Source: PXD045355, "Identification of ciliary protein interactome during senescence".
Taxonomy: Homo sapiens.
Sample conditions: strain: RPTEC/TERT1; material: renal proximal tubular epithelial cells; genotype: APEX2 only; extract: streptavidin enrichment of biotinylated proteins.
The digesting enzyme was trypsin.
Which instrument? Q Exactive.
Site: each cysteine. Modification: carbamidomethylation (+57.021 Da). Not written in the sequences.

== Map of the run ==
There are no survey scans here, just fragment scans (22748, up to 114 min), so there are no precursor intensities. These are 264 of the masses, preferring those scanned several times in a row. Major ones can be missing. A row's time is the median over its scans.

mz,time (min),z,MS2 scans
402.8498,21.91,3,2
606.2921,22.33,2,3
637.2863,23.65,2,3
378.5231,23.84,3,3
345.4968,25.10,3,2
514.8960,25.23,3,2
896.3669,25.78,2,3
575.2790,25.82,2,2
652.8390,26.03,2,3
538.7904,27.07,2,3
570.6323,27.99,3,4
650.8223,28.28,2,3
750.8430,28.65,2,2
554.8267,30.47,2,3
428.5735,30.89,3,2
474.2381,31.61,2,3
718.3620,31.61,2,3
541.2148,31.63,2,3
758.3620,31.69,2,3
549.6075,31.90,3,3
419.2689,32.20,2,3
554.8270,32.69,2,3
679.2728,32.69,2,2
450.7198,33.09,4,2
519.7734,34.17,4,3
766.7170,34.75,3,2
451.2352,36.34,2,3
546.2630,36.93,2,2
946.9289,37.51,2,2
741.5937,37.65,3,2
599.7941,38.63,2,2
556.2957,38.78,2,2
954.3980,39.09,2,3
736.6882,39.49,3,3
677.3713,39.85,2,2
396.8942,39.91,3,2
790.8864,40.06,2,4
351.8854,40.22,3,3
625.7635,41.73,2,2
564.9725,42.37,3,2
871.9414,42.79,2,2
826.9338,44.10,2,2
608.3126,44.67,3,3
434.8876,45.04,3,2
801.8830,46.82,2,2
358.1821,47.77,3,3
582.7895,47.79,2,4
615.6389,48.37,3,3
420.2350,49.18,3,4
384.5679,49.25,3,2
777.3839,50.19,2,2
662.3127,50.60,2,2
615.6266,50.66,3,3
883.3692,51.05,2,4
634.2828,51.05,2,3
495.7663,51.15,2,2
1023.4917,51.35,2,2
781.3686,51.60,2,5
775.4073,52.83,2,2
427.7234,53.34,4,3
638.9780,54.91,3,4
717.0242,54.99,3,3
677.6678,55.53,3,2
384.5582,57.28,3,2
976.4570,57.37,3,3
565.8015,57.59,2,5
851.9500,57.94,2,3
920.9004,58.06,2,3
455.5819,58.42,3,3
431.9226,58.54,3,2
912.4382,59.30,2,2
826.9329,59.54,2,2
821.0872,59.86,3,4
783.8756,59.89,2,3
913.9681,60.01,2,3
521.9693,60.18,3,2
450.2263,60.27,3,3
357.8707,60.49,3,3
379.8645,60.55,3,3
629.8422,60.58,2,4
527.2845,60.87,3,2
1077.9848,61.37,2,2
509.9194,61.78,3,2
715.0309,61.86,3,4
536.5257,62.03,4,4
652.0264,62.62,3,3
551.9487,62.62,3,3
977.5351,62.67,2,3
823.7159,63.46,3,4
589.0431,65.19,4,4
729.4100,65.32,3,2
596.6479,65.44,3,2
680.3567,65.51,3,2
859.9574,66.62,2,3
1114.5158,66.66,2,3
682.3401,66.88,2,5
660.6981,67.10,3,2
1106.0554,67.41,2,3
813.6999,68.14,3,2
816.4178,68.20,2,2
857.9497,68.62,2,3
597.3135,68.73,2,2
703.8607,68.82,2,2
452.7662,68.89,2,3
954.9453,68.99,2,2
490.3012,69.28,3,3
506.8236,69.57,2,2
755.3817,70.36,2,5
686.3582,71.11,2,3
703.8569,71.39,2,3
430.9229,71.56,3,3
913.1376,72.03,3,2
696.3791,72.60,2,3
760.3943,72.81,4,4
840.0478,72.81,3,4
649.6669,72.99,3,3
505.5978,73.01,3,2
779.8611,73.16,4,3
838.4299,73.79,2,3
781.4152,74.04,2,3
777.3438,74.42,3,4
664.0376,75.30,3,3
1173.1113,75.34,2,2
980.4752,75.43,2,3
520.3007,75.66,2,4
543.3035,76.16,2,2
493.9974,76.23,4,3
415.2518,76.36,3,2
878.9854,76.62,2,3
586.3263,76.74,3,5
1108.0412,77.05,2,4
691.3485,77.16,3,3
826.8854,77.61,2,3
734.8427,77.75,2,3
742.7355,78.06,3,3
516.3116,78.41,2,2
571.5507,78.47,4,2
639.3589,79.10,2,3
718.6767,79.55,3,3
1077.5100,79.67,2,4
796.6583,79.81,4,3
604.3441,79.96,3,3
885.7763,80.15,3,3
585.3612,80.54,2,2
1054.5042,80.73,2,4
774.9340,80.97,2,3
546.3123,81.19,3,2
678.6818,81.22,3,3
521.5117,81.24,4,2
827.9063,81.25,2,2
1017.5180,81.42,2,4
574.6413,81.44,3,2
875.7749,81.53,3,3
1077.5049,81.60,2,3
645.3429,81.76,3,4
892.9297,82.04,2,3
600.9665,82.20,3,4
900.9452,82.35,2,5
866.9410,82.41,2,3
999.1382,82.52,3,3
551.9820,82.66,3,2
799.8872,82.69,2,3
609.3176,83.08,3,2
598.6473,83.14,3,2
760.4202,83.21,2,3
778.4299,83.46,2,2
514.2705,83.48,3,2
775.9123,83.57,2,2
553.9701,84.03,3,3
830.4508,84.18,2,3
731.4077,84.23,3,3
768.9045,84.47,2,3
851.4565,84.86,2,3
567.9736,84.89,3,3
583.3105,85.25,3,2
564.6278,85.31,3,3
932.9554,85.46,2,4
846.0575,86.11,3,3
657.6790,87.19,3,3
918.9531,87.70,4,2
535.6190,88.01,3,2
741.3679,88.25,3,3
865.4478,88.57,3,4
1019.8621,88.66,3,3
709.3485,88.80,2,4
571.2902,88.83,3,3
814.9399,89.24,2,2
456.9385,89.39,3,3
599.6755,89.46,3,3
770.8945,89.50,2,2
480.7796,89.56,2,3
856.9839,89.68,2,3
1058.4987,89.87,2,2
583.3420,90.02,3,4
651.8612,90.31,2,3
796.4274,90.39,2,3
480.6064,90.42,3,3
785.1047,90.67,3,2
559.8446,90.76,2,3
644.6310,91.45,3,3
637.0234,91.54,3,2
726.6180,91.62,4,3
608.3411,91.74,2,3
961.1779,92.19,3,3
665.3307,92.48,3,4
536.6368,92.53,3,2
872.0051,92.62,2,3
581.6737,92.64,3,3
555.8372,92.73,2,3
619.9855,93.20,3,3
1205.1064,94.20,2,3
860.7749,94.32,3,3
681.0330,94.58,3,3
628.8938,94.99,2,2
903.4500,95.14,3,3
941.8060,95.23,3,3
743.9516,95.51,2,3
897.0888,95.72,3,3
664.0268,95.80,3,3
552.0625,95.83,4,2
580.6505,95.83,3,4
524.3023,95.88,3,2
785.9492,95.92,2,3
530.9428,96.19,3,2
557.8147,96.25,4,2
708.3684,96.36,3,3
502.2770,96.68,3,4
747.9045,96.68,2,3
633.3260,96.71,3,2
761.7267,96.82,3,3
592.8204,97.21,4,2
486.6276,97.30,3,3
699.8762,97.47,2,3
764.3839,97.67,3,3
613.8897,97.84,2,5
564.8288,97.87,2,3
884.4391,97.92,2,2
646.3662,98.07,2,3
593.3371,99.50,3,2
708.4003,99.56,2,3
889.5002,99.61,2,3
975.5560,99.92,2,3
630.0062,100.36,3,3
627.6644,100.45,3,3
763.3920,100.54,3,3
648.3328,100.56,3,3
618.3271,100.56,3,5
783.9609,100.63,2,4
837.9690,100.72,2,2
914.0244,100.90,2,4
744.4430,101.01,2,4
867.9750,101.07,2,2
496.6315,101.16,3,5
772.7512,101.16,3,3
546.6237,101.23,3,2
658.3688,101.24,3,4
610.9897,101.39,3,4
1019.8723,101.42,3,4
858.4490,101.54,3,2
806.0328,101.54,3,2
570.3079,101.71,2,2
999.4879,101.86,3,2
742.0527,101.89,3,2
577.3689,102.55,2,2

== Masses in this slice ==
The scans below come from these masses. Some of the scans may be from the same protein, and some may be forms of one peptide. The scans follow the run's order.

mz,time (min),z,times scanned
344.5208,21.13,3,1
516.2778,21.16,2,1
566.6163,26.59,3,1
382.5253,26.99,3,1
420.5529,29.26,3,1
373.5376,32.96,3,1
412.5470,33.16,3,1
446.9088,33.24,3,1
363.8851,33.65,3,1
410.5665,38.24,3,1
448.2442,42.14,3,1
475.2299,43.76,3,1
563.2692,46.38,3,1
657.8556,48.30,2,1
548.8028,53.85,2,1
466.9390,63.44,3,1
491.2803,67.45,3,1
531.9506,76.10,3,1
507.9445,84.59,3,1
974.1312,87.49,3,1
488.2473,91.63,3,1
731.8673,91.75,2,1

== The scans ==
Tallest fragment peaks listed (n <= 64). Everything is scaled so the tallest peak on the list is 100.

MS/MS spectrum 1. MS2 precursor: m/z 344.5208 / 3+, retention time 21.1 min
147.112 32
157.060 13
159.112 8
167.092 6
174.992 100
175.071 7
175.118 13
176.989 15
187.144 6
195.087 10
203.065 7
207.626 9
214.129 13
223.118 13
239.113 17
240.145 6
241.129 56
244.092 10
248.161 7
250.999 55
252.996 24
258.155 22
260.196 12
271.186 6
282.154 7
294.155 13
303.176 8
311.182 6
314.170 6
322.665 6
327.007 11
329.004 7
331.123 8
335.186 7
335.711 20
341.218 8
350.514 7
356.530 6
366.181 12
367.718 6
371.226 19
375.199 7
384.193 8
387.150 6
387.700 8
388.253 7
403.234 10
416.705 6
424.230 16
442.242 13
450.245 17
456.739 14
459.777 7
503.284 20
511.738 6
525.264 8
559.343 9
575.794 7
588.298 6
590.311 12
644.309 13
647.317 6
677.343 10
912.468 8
Ions assigned: y1 147.11 | y2 260.20 | y3 388.25 | y4 503.28 | y5 590.31 | y6 677.34 | y7(2+) 387.70 | b2 258.16 | b4 442.24 | y3-NH3 371.23 | b2-H2O 240.15 | b2-NH3 241.13 | b4-H2O 424.23 | int SDQ 331.12 | int PSSD 387.15
Peptide matches:
- TRPSSDQLK, 0.99
From: Spartin (SPART, Q8N0X7)

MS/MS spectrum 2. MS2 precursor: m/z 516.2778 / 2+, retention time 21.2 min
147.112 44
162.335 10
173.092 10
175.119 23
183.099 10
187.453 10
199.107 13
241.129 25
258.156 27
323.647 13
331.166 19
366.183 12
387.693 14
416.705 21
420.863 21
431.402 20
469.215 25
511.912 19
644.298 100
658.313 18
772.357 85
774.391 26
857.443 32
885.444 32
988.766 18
Ions assigned: y1 147.11 | y7 774.39 | b2 258.16 | b6 644.30 | b7 772.36 | b8 885.44 | b2-NH3 241.13 | a8 857.44
Peptide matches:
- TRPSSDQLK, 0.99
From: Spartin (SPART, Q8N0X7)

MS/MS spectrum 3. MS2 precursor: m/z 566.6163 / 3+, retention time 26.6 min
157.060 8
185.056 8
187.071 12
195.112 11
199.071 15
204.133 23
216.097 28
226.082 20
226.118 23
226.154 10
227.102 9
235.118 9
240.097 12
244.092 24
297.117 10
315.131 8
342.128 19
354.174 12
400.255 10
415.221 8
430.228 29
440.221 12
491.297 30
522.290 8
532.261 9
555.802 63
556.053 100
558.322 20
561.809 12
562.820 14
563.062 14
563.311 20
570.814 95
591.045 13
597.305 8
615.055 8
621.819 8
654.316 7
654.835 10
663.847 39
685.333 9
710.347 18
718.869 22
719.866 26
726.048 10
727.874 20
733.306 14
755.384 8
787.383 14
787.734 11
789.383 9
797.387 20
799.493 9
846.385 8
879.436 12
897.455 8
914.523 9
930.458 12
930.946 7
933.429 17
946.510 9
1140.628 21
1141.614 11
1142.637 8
Ions assigned: y2 204.13 | y4 430.23 | y5 558.32 | y7 799.49 | y7(2+) 400.26 | y8 914.52 | y9(2+) 522.29 | y10 1140.63 | y10(2+) 570.81 | y12(2+) 663.85 | y13(2+) 727.87 | b2 244.09 | y10-H2O(2+) 561.81 | y12-H2O(2+) 654.84 | y13-H2O(2+) 718.87 | b2-H2O 226.08 | a2 216.10 | int EQG-H2O 297.12 | int EQG 315.13 | int PED 342.13
Peptide matches:
- NEQGEPEDLKKPEGK, 0.99
From: E3 ubiquitin-protein ligase RNF213 (RNF213, Q63HN8)

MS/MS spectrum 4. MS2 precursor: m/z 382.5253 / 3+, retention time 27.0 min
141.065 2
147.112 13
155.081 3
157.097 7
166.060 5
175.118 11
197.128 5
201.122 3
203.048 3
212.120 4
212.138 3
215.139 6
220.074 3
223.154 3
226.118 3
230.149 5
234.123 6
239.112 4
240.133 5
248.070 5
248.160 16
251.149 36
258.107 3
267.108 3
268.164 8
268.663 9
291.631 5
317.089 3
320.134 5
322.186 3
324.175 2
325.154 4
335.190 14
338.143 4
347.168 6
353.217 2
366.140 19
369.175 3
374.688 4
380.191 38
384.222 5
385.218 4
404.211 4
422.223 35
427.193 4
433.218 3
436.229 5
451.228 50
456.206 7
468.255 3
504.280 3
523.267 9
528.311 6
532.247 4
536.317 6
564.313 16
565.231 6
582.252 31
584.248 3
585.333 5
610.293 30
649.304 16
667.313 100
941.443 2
Ions assigned: y1 147.11 | y2 248.16 | y3 335.19 | y4 422.22 | y5 582.25 | y5(2+) 291.63 | b2 251.15 | b3 380.19 | b4 451.23 | b4(2+) 226.12 | b5 564.31 | y2-H2O 230.15 | y4-H2O 404.21 | y5-NH3 565.23 | y7-H2O(2+) 374.69 | b4-H2O 433.22 | a2 223.15 | a5 536.32 | int CS-CO 220.07 | int HE-CO 239.11 | int CS 248.07 | int HE 267.11 | int HEA-H2O 320.13 | int HEA 338.14
Peptide matches:
- LHEAICSSTK, 0.99
From: E3 ubiquitin-protein ligase RNF213 (RNF213, Q63HN8)

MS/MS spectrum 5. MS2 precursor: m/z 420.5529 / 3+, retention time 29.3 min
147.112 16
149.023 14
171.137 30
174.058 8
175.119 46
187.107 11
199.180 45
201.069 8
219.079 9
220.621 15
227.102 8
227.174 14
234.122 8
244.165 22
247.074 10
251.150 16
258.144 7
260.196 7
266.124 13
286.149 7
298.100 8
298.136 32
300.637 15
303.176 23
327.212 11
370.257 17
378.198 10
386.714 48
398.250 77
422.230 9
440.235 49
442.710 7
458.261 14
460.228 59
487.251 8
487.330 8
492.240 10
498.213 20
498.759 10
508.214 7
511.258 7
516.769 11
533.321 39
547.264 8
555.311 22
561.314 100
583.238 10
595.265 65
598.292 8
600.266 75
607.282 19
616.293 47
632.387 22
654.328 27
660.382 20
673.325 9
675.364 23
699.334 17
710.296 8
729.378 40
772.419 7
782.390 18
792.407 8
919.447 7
Ions assigned: y1 175.12 | y2 303.18 | y3 440.24 | y3(2+) 220.62 | y4 600.27 | y4(2+) 300.64 | y5 699.33 | b3 327.21 | b4 398.25 | b5 561.31 | b6 660.38 | y2-NH3 286.15 | y4-NH3 583.24 | a4 370.26 | a5 533.32 | a6 632.39
Peptide matches:
- RGLAYVCHQR, 0.99
From: Glutamine--tRNA ligase (QARS1, P47897)

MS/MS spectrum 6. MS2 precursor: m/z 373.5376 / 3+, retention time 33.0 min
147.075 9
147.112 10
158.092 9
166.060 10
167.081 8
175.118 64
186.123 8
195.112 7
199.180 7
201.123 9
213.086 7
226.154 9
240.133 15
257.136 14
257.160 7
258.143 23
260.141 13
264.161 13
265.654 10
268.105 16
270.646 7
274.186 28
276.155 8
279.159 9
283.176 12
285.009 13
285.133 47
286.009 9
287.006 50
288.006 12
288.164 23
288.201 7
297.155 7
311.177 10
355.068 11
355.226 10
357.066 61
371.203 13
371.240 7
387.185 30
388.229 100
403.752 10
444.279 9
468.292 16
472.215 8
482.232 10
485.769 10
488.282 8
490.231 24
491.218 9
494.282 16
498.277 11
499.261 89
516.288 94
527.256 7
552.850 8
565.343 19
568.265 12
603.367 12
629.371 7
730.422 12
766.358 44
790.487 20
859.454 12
Ions assigned: y1 175.12 | y2 274.19 | y3 388.23 | y4 516.29 | y5 629.37 | y6 730.42 | y7 859.45 | y8(2+) 494.28 | b2 260.14 | b4 490.23 | y1-NH3 158.09 | y2-NH3 257.16 | y3-NH3 371.20 | y4-H2O 498.28 | y4-NH3 499.26 | y8-NH3(2+) 485.77 | int KE-H2O 240.13 | int KE 258.14
Peptide matches:
- MKETLQNVR, 0.99
From: Spartin (SPART, Q8N0X7)

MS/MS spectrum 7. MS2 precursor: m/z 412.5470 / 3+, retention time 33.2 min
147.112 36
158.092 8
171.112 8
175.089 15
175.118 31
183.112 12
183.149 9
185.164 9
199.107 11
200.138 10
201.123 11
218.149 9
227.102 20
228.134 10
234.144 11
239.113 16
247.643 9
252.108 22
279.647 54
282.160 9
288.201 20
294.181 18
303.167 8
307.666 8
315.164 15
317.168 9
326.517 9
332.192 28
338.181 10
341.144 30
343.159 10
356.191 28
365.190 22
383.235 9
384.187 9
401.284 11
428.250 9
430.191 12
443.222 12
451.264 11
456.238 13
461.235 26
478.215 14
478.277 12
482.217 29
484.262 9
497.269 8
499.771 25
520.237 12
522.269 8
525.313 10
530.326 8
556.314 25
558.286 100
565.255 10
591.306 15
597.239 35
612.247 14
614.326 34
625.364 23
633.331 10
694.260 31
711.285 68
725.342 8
Ions assigned: y1 147.11 | y2 218.15 | y3 332.19 | y4 461.24 | y5 558.29 | y5(2+) 279.65 | b5 591.31 | y2-H2O 200.14 | y2-NH3 201.12 | y3-NH3 315.16 | y4-H2O 443.22 | int PEN 341.14 | int KADL 428.25
Peptide matches:
- YKADLSPENAK, 0.99
From: E3 ubiquitin-protein ligase RNF213 (RNF213, Q63HN8)

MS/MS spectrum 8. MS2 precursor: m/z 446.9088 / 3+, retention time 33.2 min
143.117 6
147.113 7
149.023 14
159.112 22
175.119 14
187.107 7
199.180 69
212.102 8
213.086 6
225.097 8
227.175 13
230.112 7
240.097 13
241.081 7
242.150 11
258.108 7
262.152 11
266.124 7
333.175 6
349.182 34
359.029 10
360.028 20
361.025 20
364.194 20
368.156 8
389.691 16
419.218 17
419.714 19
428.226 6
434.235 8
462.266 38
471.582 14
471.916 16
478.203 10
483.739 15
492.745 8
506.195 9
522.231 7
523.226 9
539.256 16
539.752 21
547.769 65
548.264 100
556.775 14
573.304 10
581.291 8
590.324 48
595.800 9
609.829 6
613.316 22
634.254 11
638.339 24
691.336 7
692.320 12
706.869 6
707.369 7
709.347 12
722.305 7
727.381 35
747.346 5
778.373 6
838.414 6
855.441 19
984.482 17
Ions assigned: y1 175.12 | y2 262.15 | y3 349.18 | y4 462.27 | y5 590.32 | y6 727.38 | y6(2+) 364.19 | y7 855.44 | y7(2+) 428.23 | y8 984.48 | y8(2+) 492.75 | y9(2+) 556.78 | y10(2+) 613.32 | b2 227.18 | y7-NH3 838.41 | y7-H2O(2+) 419.22 | y7-NH3(2+) 419.71 | y8-H2O(2+) 483.74 | y9-H2O(2+) 547.77 | y9-NH3(2+) 548.26 | a2 199.18 | int QE-CO 230.11 | int QE-H2O 240.10 | int LQ 242.15 | int QE 258.11 | int QH 266.12 | int QEQH 523.23
Peptide matches:
- LLQEQHQLSSR, 0.99
From: E3 ubiquitin-protein ligase RNF213 (RNF213, Q63HN8)

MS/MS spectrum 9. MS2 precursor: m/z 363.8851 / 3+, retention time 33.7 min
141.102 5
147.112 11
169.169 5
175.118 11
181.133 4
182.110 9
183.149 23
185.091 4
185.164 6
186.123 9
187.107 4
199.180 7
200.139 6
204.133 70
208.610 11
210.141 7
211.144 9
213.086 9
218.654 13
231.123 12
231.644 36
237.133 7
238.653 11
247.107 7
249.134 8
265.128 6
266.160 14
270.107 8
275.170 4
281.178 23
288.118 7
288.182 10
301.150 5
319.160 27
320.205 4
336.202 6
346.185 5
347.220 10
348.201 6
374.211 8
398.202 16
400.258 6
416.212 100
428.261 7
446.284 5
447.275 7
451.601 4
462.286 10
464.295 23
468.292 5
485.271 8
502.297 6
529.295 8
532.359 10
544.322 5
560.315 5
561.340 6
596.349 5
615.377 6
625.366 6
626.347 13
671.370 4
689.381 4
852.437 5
Ions assigned: y1 147.11 | y2 204.13 | y3 319.16 | y4 416.21 | y4(2+) 208.61 | y5 529.30 | y6 626.35 | b2 266.16 | b4 464.30 | b5(2+) 281.18 | y2-H2O 186.12 | y2-NH3 187.11 | y3-H2O 301.15 | y4-H2O 398.20 | b2-NH3 249.13 | b3-H2O 347.22 | b3-NH3 348.20 | b4-H2O 446.28 | b4-NH3 447.28 | b5-NH3 544.32 | int PL-CO 183.15 | int PD-CO 185.09 | int PL 211.14 | int PD 213.09 | int HV 237.13 | int PDG 270.11 | int HVV 336.20
Peptide matches:
- KHVVPLPDGK, 0.99
From: E3 ubiquitin-protein ligase RNF213 (RNF213, Q63HN8)

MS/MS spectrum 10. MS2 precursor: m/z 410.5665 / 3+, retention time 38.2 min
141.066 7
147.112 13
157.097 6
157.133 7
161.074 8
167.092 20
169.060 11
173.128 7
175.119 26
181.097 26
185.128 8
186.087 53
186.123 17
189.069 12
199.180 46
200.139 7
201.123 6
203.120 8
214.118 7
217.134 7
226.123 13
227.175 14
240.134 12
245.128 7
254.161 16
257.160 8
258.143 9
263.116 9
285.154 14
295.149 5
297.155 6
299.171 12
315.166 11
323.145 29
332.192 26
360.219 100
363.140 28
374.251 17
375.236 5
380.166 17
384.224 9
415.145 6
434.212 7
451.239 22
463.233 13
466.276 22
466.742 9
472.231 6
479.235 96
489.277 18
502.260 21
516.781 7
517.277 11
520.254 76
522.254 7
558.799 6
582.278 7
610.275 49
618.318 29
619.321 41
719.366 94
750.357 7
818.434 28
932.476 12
Ions assigned: y1 175.12 | y3 374.25 | y4 489.28 | y5 618.32 | y6 719.37 | y7 818.43 | y8 932.48 | y8(2+) 466.74 | y9(2+) 502.26 | y10(2+) 558.80 | b2 227.18 | a2 199.18 | int ANV 285.15 | int NVT-H2O 297.16 | int LAN 299.17 | int NVT 315.17
Peptide matches:
- ILANVTEDAKR, 0.99
From: E3 ubiquitin-protein ligase RNF213 (RNF213, Q63HN8)

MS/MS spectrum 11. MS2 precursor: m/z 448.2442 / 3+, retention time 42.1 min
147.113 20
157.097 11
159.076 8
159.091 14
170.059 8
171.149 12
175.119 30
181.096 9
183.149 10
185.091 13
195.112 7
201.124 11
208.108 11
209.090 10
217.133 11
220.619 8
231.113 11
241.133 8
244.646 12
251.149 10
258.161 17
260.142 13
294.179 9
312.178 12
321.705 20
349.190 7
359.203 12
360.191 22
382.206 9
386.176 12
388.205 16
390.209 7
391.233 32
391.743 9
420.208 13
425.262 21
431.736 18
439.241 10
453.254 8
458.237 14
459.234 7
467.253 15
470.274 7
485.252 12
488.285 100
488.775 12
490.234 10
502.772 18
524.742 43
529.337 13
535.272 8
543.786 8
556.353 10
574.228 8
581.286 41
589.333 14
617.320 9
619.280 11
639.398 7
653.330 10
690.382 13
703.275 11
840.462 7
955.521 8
Ions assigned: y1 147.11 | y2 294.18 | y3 391.23 | y4 488.29 | y4(2+) 244.65 | y5 589.33 | y6 690.38 | y9 955.52 | b2 260.14 | b3 388.21 | b4 485.25 | y4-H2O 470.27 | y8-H2O 840.46
Peptide matches:
- MKQPPATTPPFK, 0.99
From: E3 ubiquitin-protein ligase RNF213 (RNF213, Q63HN8)

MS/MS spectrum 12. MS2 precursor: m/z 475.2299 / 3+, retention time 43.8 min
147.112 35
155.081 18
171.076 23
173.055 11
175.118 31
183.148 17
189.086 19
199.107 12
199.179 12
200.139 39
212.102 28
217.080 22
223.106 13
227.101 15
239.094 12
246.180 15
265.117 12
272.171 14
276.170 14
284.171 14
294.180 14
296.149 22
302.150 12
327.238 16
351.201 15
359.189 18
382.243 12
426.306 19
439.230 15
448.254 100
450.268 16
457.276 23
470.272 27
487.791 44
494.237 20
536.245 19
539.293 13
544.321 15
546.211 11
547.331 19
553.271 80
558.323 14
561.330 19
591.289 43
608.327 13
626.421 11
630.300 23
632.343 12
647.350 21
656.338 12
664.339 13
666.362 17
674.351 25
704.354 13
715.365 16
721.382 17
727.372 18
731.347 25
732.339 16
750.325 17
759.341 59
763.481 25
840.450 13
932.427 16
Ions assigned: y1 147.11 | y2 294.18 | y3 351.20 | y4 448.25 | y6 674.35 | y8 932.43 | b2 217.08 | b6 750.33 | y2-H2O 276.17 | y6-H2O 656.34 | a2 189.09 | int PGF 302.15
Peptide matches:
- TDFKEEPEPGFK, 0.99
From: Glutamine--tRNA ligase (QARS1, P47897)

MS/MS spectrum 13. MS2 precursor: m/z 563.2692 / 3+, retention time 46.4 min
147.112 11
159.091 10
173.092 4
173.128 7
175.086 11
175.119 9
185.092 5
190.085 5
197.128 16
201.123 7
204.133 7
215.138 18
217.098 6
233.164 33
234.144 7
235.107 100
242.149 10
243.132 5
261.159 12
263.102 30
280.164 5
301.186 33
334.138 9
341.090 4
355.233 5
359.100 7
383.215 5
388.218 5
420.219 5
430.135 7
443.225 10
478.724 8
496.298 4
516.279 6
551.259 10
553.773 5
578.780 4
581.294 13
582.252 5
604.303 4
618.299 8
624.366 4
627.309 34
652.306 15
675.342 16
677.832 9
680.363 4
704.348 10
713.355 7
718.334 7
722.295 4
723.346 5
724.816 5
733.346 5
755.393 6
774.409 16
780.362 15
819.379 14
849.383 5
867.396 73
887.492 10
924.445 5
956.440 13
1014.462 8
Ions assigned: y1 147.11 | y2 204.13 | y3 301.19 | y4 388.22 | y5 516.28 | y7 718.33 | y8 819.38 | y9 956.44 | y9(2+) 478.72 | y11(2+) 578.78 | y12(2+) 627.31 | y13(2+) 677.83 | y14(2+) 713.36 | b2 263.10 | b3 334.14 | y12-H2O(2+) 618.30 | y14-H2O(2+) 704.35 | a2 235.11 | int AT 173.09 | int SL-CO 173.13 | int PS 185.09 | int SL 201.12
Peptide matches:
- DFATPSLHTSDQSPGK, 0.99
From: E3 ubiquitin-protein ligase RNF213 (RNF213, Q63HN8)

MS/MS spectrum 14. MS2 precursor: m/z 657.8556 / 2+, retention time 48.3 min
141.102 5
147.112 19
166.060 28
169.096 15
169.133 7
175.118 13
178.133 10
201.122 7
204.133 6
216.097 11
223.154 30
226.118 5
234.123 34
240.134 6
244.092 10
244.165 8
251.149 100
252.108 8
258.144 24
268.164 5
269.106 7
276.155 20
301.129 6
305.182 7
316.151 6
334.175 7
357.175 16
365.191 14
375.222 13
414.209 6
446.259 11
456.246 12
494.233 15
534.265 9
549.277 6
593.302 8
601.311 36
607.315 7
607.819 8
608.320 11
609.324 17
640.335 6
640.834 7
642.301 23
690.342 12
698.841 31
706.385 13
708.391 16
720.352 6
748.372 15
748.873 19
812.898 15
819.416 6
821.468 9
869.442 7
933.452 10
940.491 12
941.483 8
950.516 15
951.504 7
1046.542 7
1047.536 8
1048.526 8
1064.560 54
Ions assigned: y1 147.11 | y2 276.16 | y3 375.22 | y4 446.26 | y5 609.32 | y6 708.39 | y7 821.47 | y8 950.52 | y9 1064.56 | y10(2+) 601.31 | b2 251.15 | b3 365.19 | b4 494.23 | b5 607.32 | b6 706.39 | b7 869.44 | b8 940.49 | y2-H2O 258.14 | y9-H2O 1046.54 | y9-NH3 1047.54 | a2 223.15 | int NE-CO 216.10 | int NE 244.09 | int HN 252.11 | int VYA 334.18 | int NEI 357.18 | int NEIV 456.25
Peptide matches:
- LHNEIVYAVEK, 0.99
From: E3 ubiquitin-protein ligase RNF213 (RNF213, Q63HN8)

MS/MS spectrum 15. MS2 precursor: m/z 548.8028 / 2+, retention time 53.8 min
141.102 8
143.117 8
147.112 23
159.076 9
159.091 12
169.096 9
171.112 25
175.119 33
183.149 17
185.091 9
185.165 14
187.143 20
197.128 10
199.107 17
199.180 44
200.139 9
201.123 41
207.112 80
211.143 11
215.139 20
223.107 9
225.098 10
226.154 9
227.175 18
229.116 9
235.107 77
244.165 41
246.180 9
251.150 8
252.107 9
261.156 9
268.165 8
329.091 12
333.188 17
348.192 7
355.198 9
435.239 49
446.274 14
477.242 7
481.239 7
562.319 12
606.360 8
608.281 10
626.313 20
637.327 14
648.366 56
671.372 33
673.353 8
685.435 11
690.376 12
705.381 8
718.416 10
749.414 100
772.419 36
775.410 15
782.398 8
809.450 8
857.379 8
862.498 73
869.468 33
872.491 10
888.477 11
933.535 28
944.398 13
Ions assigned: y1 175.12 | y3 333.19 | y4 446.27 | y6 648.37 | y7 749.41 | y8 862.50 | y9 933.54 | b2 235.11 | b3 348.19 | a2 207.11
Peptide matches:
- YALTTTLSAR, 0.99
From: MYG1 exonuclease (MYG1, Q9HB07)

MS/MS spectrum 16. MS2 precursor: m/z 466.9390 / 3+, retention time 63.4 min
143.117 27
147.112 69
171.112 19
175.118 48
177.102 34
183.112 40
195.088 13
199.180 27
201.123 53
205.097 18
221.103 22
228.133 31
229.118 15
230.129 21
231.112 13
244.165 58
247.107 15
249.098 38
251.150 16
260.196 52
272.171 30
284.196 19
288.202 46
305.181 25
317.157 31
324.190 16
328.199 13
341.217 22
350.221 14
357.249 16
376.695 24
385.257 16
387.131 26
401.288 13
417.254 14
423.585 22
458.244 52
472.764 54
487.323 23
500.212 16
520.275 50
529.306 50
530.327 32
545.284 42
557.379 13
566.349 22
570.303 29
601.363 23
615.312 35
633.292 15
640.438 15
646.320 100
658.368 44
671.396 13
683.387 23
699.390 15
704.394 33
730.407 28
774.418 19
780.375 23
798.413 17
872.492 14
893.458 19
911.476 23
Ions assigned: y1 147.11 | y2 260.20 | y5 646.32 | y6 774.42 | y8(2+) 472.76 | y9(2+) 529.31 | b2 229.12 | b10(2+) 570.30 | b3-H2O 324.19 | a2 201.12 | int LLG 284.20 | int PCE 387.13 | int PCEI 500.21
Peptide matches:
- EVLLGLKPCEIK, 0.99
From: Rho guanine nucleotide exchange factor 12 (ARHGEF12, Q9NZN5)

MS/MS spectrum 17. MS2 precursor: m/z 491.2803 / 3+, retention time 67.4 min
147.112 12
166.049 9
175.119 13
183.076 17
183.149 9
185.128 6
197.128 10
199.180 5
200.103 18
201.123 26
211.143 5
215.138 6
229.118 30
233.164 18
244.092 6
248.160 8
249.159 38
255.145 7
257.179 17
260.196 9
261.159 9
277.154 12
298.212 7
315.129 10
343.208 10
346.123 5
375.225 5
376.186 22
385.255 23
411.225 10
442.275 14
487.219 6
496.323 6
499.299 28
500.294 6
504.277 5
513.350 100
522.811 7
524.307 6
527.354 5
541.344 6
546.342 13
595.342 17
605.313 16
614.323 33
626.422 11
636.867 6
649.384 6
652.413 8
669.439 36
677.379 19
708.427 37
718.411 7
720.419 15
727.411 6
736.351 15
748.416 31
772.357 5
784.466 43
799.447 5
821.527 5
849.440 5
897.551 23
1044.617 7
Ions assigned: y1 147.11 | y4 513.35 | y4(2+) 257.18 | y6 669.44 | y7 784.47 | y8 897.55 | y9 1044.62 | y9(2+) 522.81 | y11(2+) 636.87 | b2 200.10 | b3 315.13 | y4-NH3 496.32 | y6-NH3 652.41 | b2-NH3 183.08 | int DLF 376.19
Peptide matches:
- AQDLFLDGVPLRK, 0.99
From: E3 ubiquitin-protein ligase RNF213 (RNF213, Q63HN8)

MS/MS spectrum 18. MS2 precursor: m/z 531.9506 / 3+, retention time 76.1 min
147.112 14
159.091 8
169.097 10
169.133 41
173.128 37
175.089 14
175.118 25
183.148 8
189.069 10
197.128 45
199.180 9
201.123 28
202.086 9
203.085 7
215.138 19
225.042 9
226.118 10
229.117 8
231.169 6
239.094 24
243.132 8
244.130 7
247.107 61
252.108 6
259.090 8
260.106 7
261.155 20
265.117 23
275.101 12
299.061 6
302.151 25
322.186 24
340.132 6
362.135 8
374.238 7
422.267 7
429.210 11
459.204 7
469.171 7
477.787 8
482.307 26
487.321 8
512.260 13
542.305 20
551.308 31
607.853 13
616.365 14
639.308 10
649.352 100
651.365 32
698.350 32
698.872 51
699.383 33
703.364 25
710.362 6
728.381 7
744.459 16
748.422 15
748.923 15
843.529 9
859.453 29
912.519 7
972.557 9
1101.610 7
Ions assigned: y1 147.11 | y2 261.16 | y3 374.24 | y4 487.32 | y5 616.37 | y6 744.46 | y7 843.53 | y7(2+) 422.27 | y9 1101.61 | y9(2+) 551.31 | y10(2+) 607.85 | y11(2+) 651.37 | y2-NH3 244.13 | y8-H2O(2+) 477.79 | y9-H2O(2+) 542.31 | b2-H2O 275.10 | b3-H2O 362.14 | a2 265.12 | int SLEE 459.20
Peptide matches:
- EYSLEEVKELLNK, 0.99
From: E3 ubiquitin-protein ligase RNF213 (RNF213, Q63HN8)

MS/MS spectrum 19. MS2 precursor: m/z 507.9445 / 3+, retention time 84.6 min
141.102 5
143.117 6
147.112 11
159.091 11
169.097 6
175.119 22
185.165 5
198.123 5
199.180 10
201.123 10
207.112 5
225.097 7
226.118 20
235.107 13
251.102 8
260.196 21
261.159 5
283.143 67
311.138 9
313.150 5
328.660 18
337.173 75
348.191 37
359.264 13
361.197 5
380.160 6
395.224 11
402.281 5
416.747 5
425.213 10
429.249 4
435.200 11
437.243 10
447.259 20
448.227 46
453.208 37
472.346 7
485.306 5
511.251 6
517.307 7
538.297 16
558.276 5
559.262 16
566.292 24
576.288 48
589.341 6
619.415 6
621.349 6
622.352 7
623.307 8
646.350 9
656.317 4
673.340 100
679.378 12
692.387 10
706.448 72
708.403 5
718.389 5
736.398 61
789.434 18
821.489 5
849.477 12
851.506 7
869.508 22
Ions assigned: y1 175.12 | y2 361.20 | y3 448.23 | y4 576.29 | y5 673.34 | y5(2+) 337.17 | b4 453.21 | b5 566.29 | b6 679.38 | b7 736.40 | b8 849.48 | y4-H2O 558.28 | y4-NH3 559.26 | y5-NH3 656.32 | y5-NH3(2+) 328.66 | b4-H2O 435.20 | b7-H2O 718.39 | a2 201.12 | a4 425.21 | a5 538.30 | a7 708.40 | a8 821.49 | int PQ-CO 198.12 | int SH 225.10 | int PQ 226.12 | int PQS 313.15 | imm. W 159.09
Peptide matches:
- DLSHILGIPQSWR, 0.99
From: E3 ubiquitin-protein ligase RNF213 (RNF213, Q63HN8)

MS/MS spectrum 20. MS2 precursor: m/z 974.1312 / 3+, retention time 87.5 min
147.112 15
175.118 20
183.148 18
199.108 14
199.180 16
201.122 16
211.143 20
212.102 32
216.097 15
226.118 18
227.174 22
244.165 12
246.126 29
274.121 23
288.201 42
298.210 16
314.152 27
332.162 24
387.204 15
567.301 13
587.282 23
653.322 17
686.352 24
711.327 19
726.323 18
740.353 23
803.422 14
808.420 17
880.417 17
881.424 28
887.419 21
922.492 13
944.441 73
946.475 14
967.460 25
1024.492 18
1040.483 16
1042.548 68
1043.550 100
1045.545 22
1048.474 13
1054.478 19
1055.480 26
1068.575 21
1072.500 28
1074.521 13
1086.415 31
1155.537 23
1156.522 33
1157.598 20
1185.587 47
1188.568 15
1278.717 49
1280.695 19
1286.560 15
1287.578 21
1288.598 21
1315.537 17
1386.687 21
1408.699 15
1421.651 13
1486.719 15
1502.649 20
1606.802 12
Ions assigned: y1 175.12 | y2 288.20 | y5 653.32 | y6 740.35 | y7 887.42 | y8 944.44 | y9 1072.50 | y10 1185.59 | b2 274.12 | b3 387.20 | b5 587.28 | b6 686.35 | y9-NH3 1055.48 | a2 246.13
Peptide matches:
- CIIEAVSSACQSQTSILQGFSYSDLR, 0.99
From: E3 ubiquitin-protein ligase RNF213 (RNF213, Q63HN8)

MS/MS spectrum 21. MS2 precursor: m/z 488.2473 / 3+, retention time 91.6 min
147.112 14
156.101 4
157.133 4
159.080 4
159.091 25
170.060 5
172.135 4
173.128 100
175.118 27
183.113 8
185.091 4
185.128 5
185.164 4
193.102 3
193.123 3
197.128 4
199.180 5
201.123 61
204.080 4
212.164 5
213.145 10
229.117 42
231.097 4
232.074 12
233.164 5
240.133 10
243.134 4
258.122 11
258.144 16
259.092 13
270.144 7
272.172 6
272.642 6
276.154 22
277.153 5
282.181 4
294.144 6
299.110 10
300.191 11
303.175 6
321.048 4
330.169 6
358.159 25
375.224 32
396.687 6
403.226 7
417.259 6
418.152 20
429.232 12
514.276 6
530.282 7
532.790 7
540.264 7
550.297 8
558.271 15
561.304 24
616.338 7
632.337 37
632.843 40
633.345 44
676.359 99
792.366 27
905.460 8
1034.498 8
Ions assigned: y1 147.11 | y2 276.15 | y3 375.22 | y4 561.30 | y5 632.34 | y6 792.37 | y6(2+) 396.69 | y7 905.46 | y8 1034.50 | b2 201.12 | b3 300.19 | b4 429.23 | b5 558.27 | y2-H2O 258.14 | y4-NH3(2+) 272.64 | b2-H2O 183.11 | b3-H2O 282.18 | b5-H2O 540.26 | a2 173.13 | a5 530.28 | int CA-CO 204.08 | int VE 229.12 | int EE-CO 231.10 | int CA 232.07 | int EL 243.13 | int AW 258.12 | int EE 259.09 | int VEE 358.16 | int CAW 418.15 | imm. W 159.09
Peptide matches:
- SIVEELCAWVEK, 0.99
From: E3 ubiquitin-protein ligase RNF213 (RNF213, Q63HN8)

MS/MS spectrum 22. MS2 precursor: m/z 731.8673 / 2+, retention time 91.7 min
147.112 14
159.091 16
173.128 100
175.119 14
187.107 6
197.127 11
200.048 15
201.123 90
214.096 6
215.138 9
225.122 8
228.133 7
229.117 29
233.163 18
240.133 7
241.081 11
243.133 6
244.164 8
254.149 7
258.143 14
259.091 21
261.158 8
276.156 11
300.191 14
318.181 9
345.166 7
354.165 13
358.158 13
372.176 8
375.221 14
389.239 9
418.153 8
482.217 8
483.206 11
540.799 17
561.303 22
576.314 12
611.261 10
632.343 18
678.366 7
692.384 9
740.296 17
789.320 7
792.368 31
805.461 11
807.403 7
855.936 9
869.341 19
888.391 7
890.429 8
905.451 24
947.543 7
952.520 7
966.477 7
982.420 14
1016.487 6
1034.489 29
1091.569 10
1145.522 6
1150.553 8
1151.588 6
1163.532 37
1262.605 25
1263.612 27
The same neutral mass as scan 21, in a different charge state and at about the same time. Recurring here: that scan's y1, y2, y3, y4, y5, y6, y7 and y8.
Ions assigned: y1 147.11 | y2 276.16 | y3 375.22 | y4 561.30 | y5 632.34 | y6 792.37 | y7 905.45 | y8 1034.49 | y9 1163.53 | y10 1262.61 | b2 201.12 | b3 300.19 | y2-H2O 258.14 | y8-H2O 1016.49 | y9-H2O 1145.52 | a2 173.13 | int EL-CO 215.14 | int EL-H2O 225.12 | int VE 229.12 | int EE-H2O 241.08 | int EL 243.13 | int EE 259.09 | int EEL-H2O 354.17 | int VEE 358.16 | int EEL 372.18 | int CAW 418.15 | imm. W 159.09 | y10 iso1 1263.61
Peptide matches:
- SIVEELCAWVEK, 0.99
From: E3 ubiquitin-protein ligase RNF213 (RNF213, Q63HN8)

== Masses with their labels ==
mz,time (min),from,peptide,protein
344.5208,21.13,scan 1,TRPSSDQLK,SPART
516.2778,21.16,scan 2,TRPSSDQLK,SPART
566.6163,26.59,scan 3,NEQGEPEDLKKPEGK,RNF213
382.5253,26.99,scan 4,LHEAICSSTK,RNF213
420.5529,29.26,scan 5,RGLAYVCHQR,QARS1
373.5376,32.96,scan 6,MKETLQNVR,SPART
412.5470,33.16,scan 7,YKADLSPENAK,RNF213
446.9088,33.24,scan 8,LLQEQHQLSSR,RNF213
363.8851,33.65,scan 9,KHVVPLPDGK,RNF213
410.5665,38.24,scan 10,ILANVTEDAKR,RNF213
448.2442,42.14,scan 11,MKQPPATTPPFK,RNF213
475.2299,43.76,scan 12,TDFKEEPEPGFK,QARS1
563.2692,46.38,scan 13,DFATPSLHTSDQSPGK,RNF213
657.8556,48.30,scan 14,LHNEIVYAVEK,RNF213
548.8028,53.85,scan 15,YALTTTLSAR,MYG1
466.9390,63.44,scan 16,EVLLGLKPCEIK,ARHGEF12
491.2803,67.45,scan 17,AQDLFLDGVPLRK,RNF213
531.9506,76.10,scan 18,EYSLEEVKELLNK,RNF213
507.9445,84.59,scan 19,DLSHILGIPQSWR,RNF213
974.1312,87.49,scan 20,CIIEAVSSACQSQTSILQGFSYSDLR,RNF213
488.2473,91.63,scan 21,SIVEELCAWVEK,RNF213
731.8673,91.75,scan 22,SIVEELCAWVEK,RNF213

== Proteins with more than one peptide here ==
- Scans 1, 2 and 6: 2 peptides of Spartin (SPART, Q8N0X7). These scans cover residues 81-89 and 354-362 of its 666 residues.
- Scans 3, 4, 7, 8, 9, 10, 11, 13, 14, 17, 18, 19, 20, 21 and 22: 14 peptides of E3 ubiquitin-protein ligase RNF213 (RNF213, Q63HN8). These scans cover residues 296-307, 331-345, 596-605, 661-673, 851-860, 998-1023, 1070-1080, 1579-1591, 2261-2276, 2728-2740, 3186-3197, 4649-4659, 4890-4900 and 5105-5115 of its 5207 residues.
- Scans 5 and 12: 2 peptides of Glutamine--tRNA ligase (QARS1, P47897). These scans cover residues 352-361 and 617-628 of its 775 residues.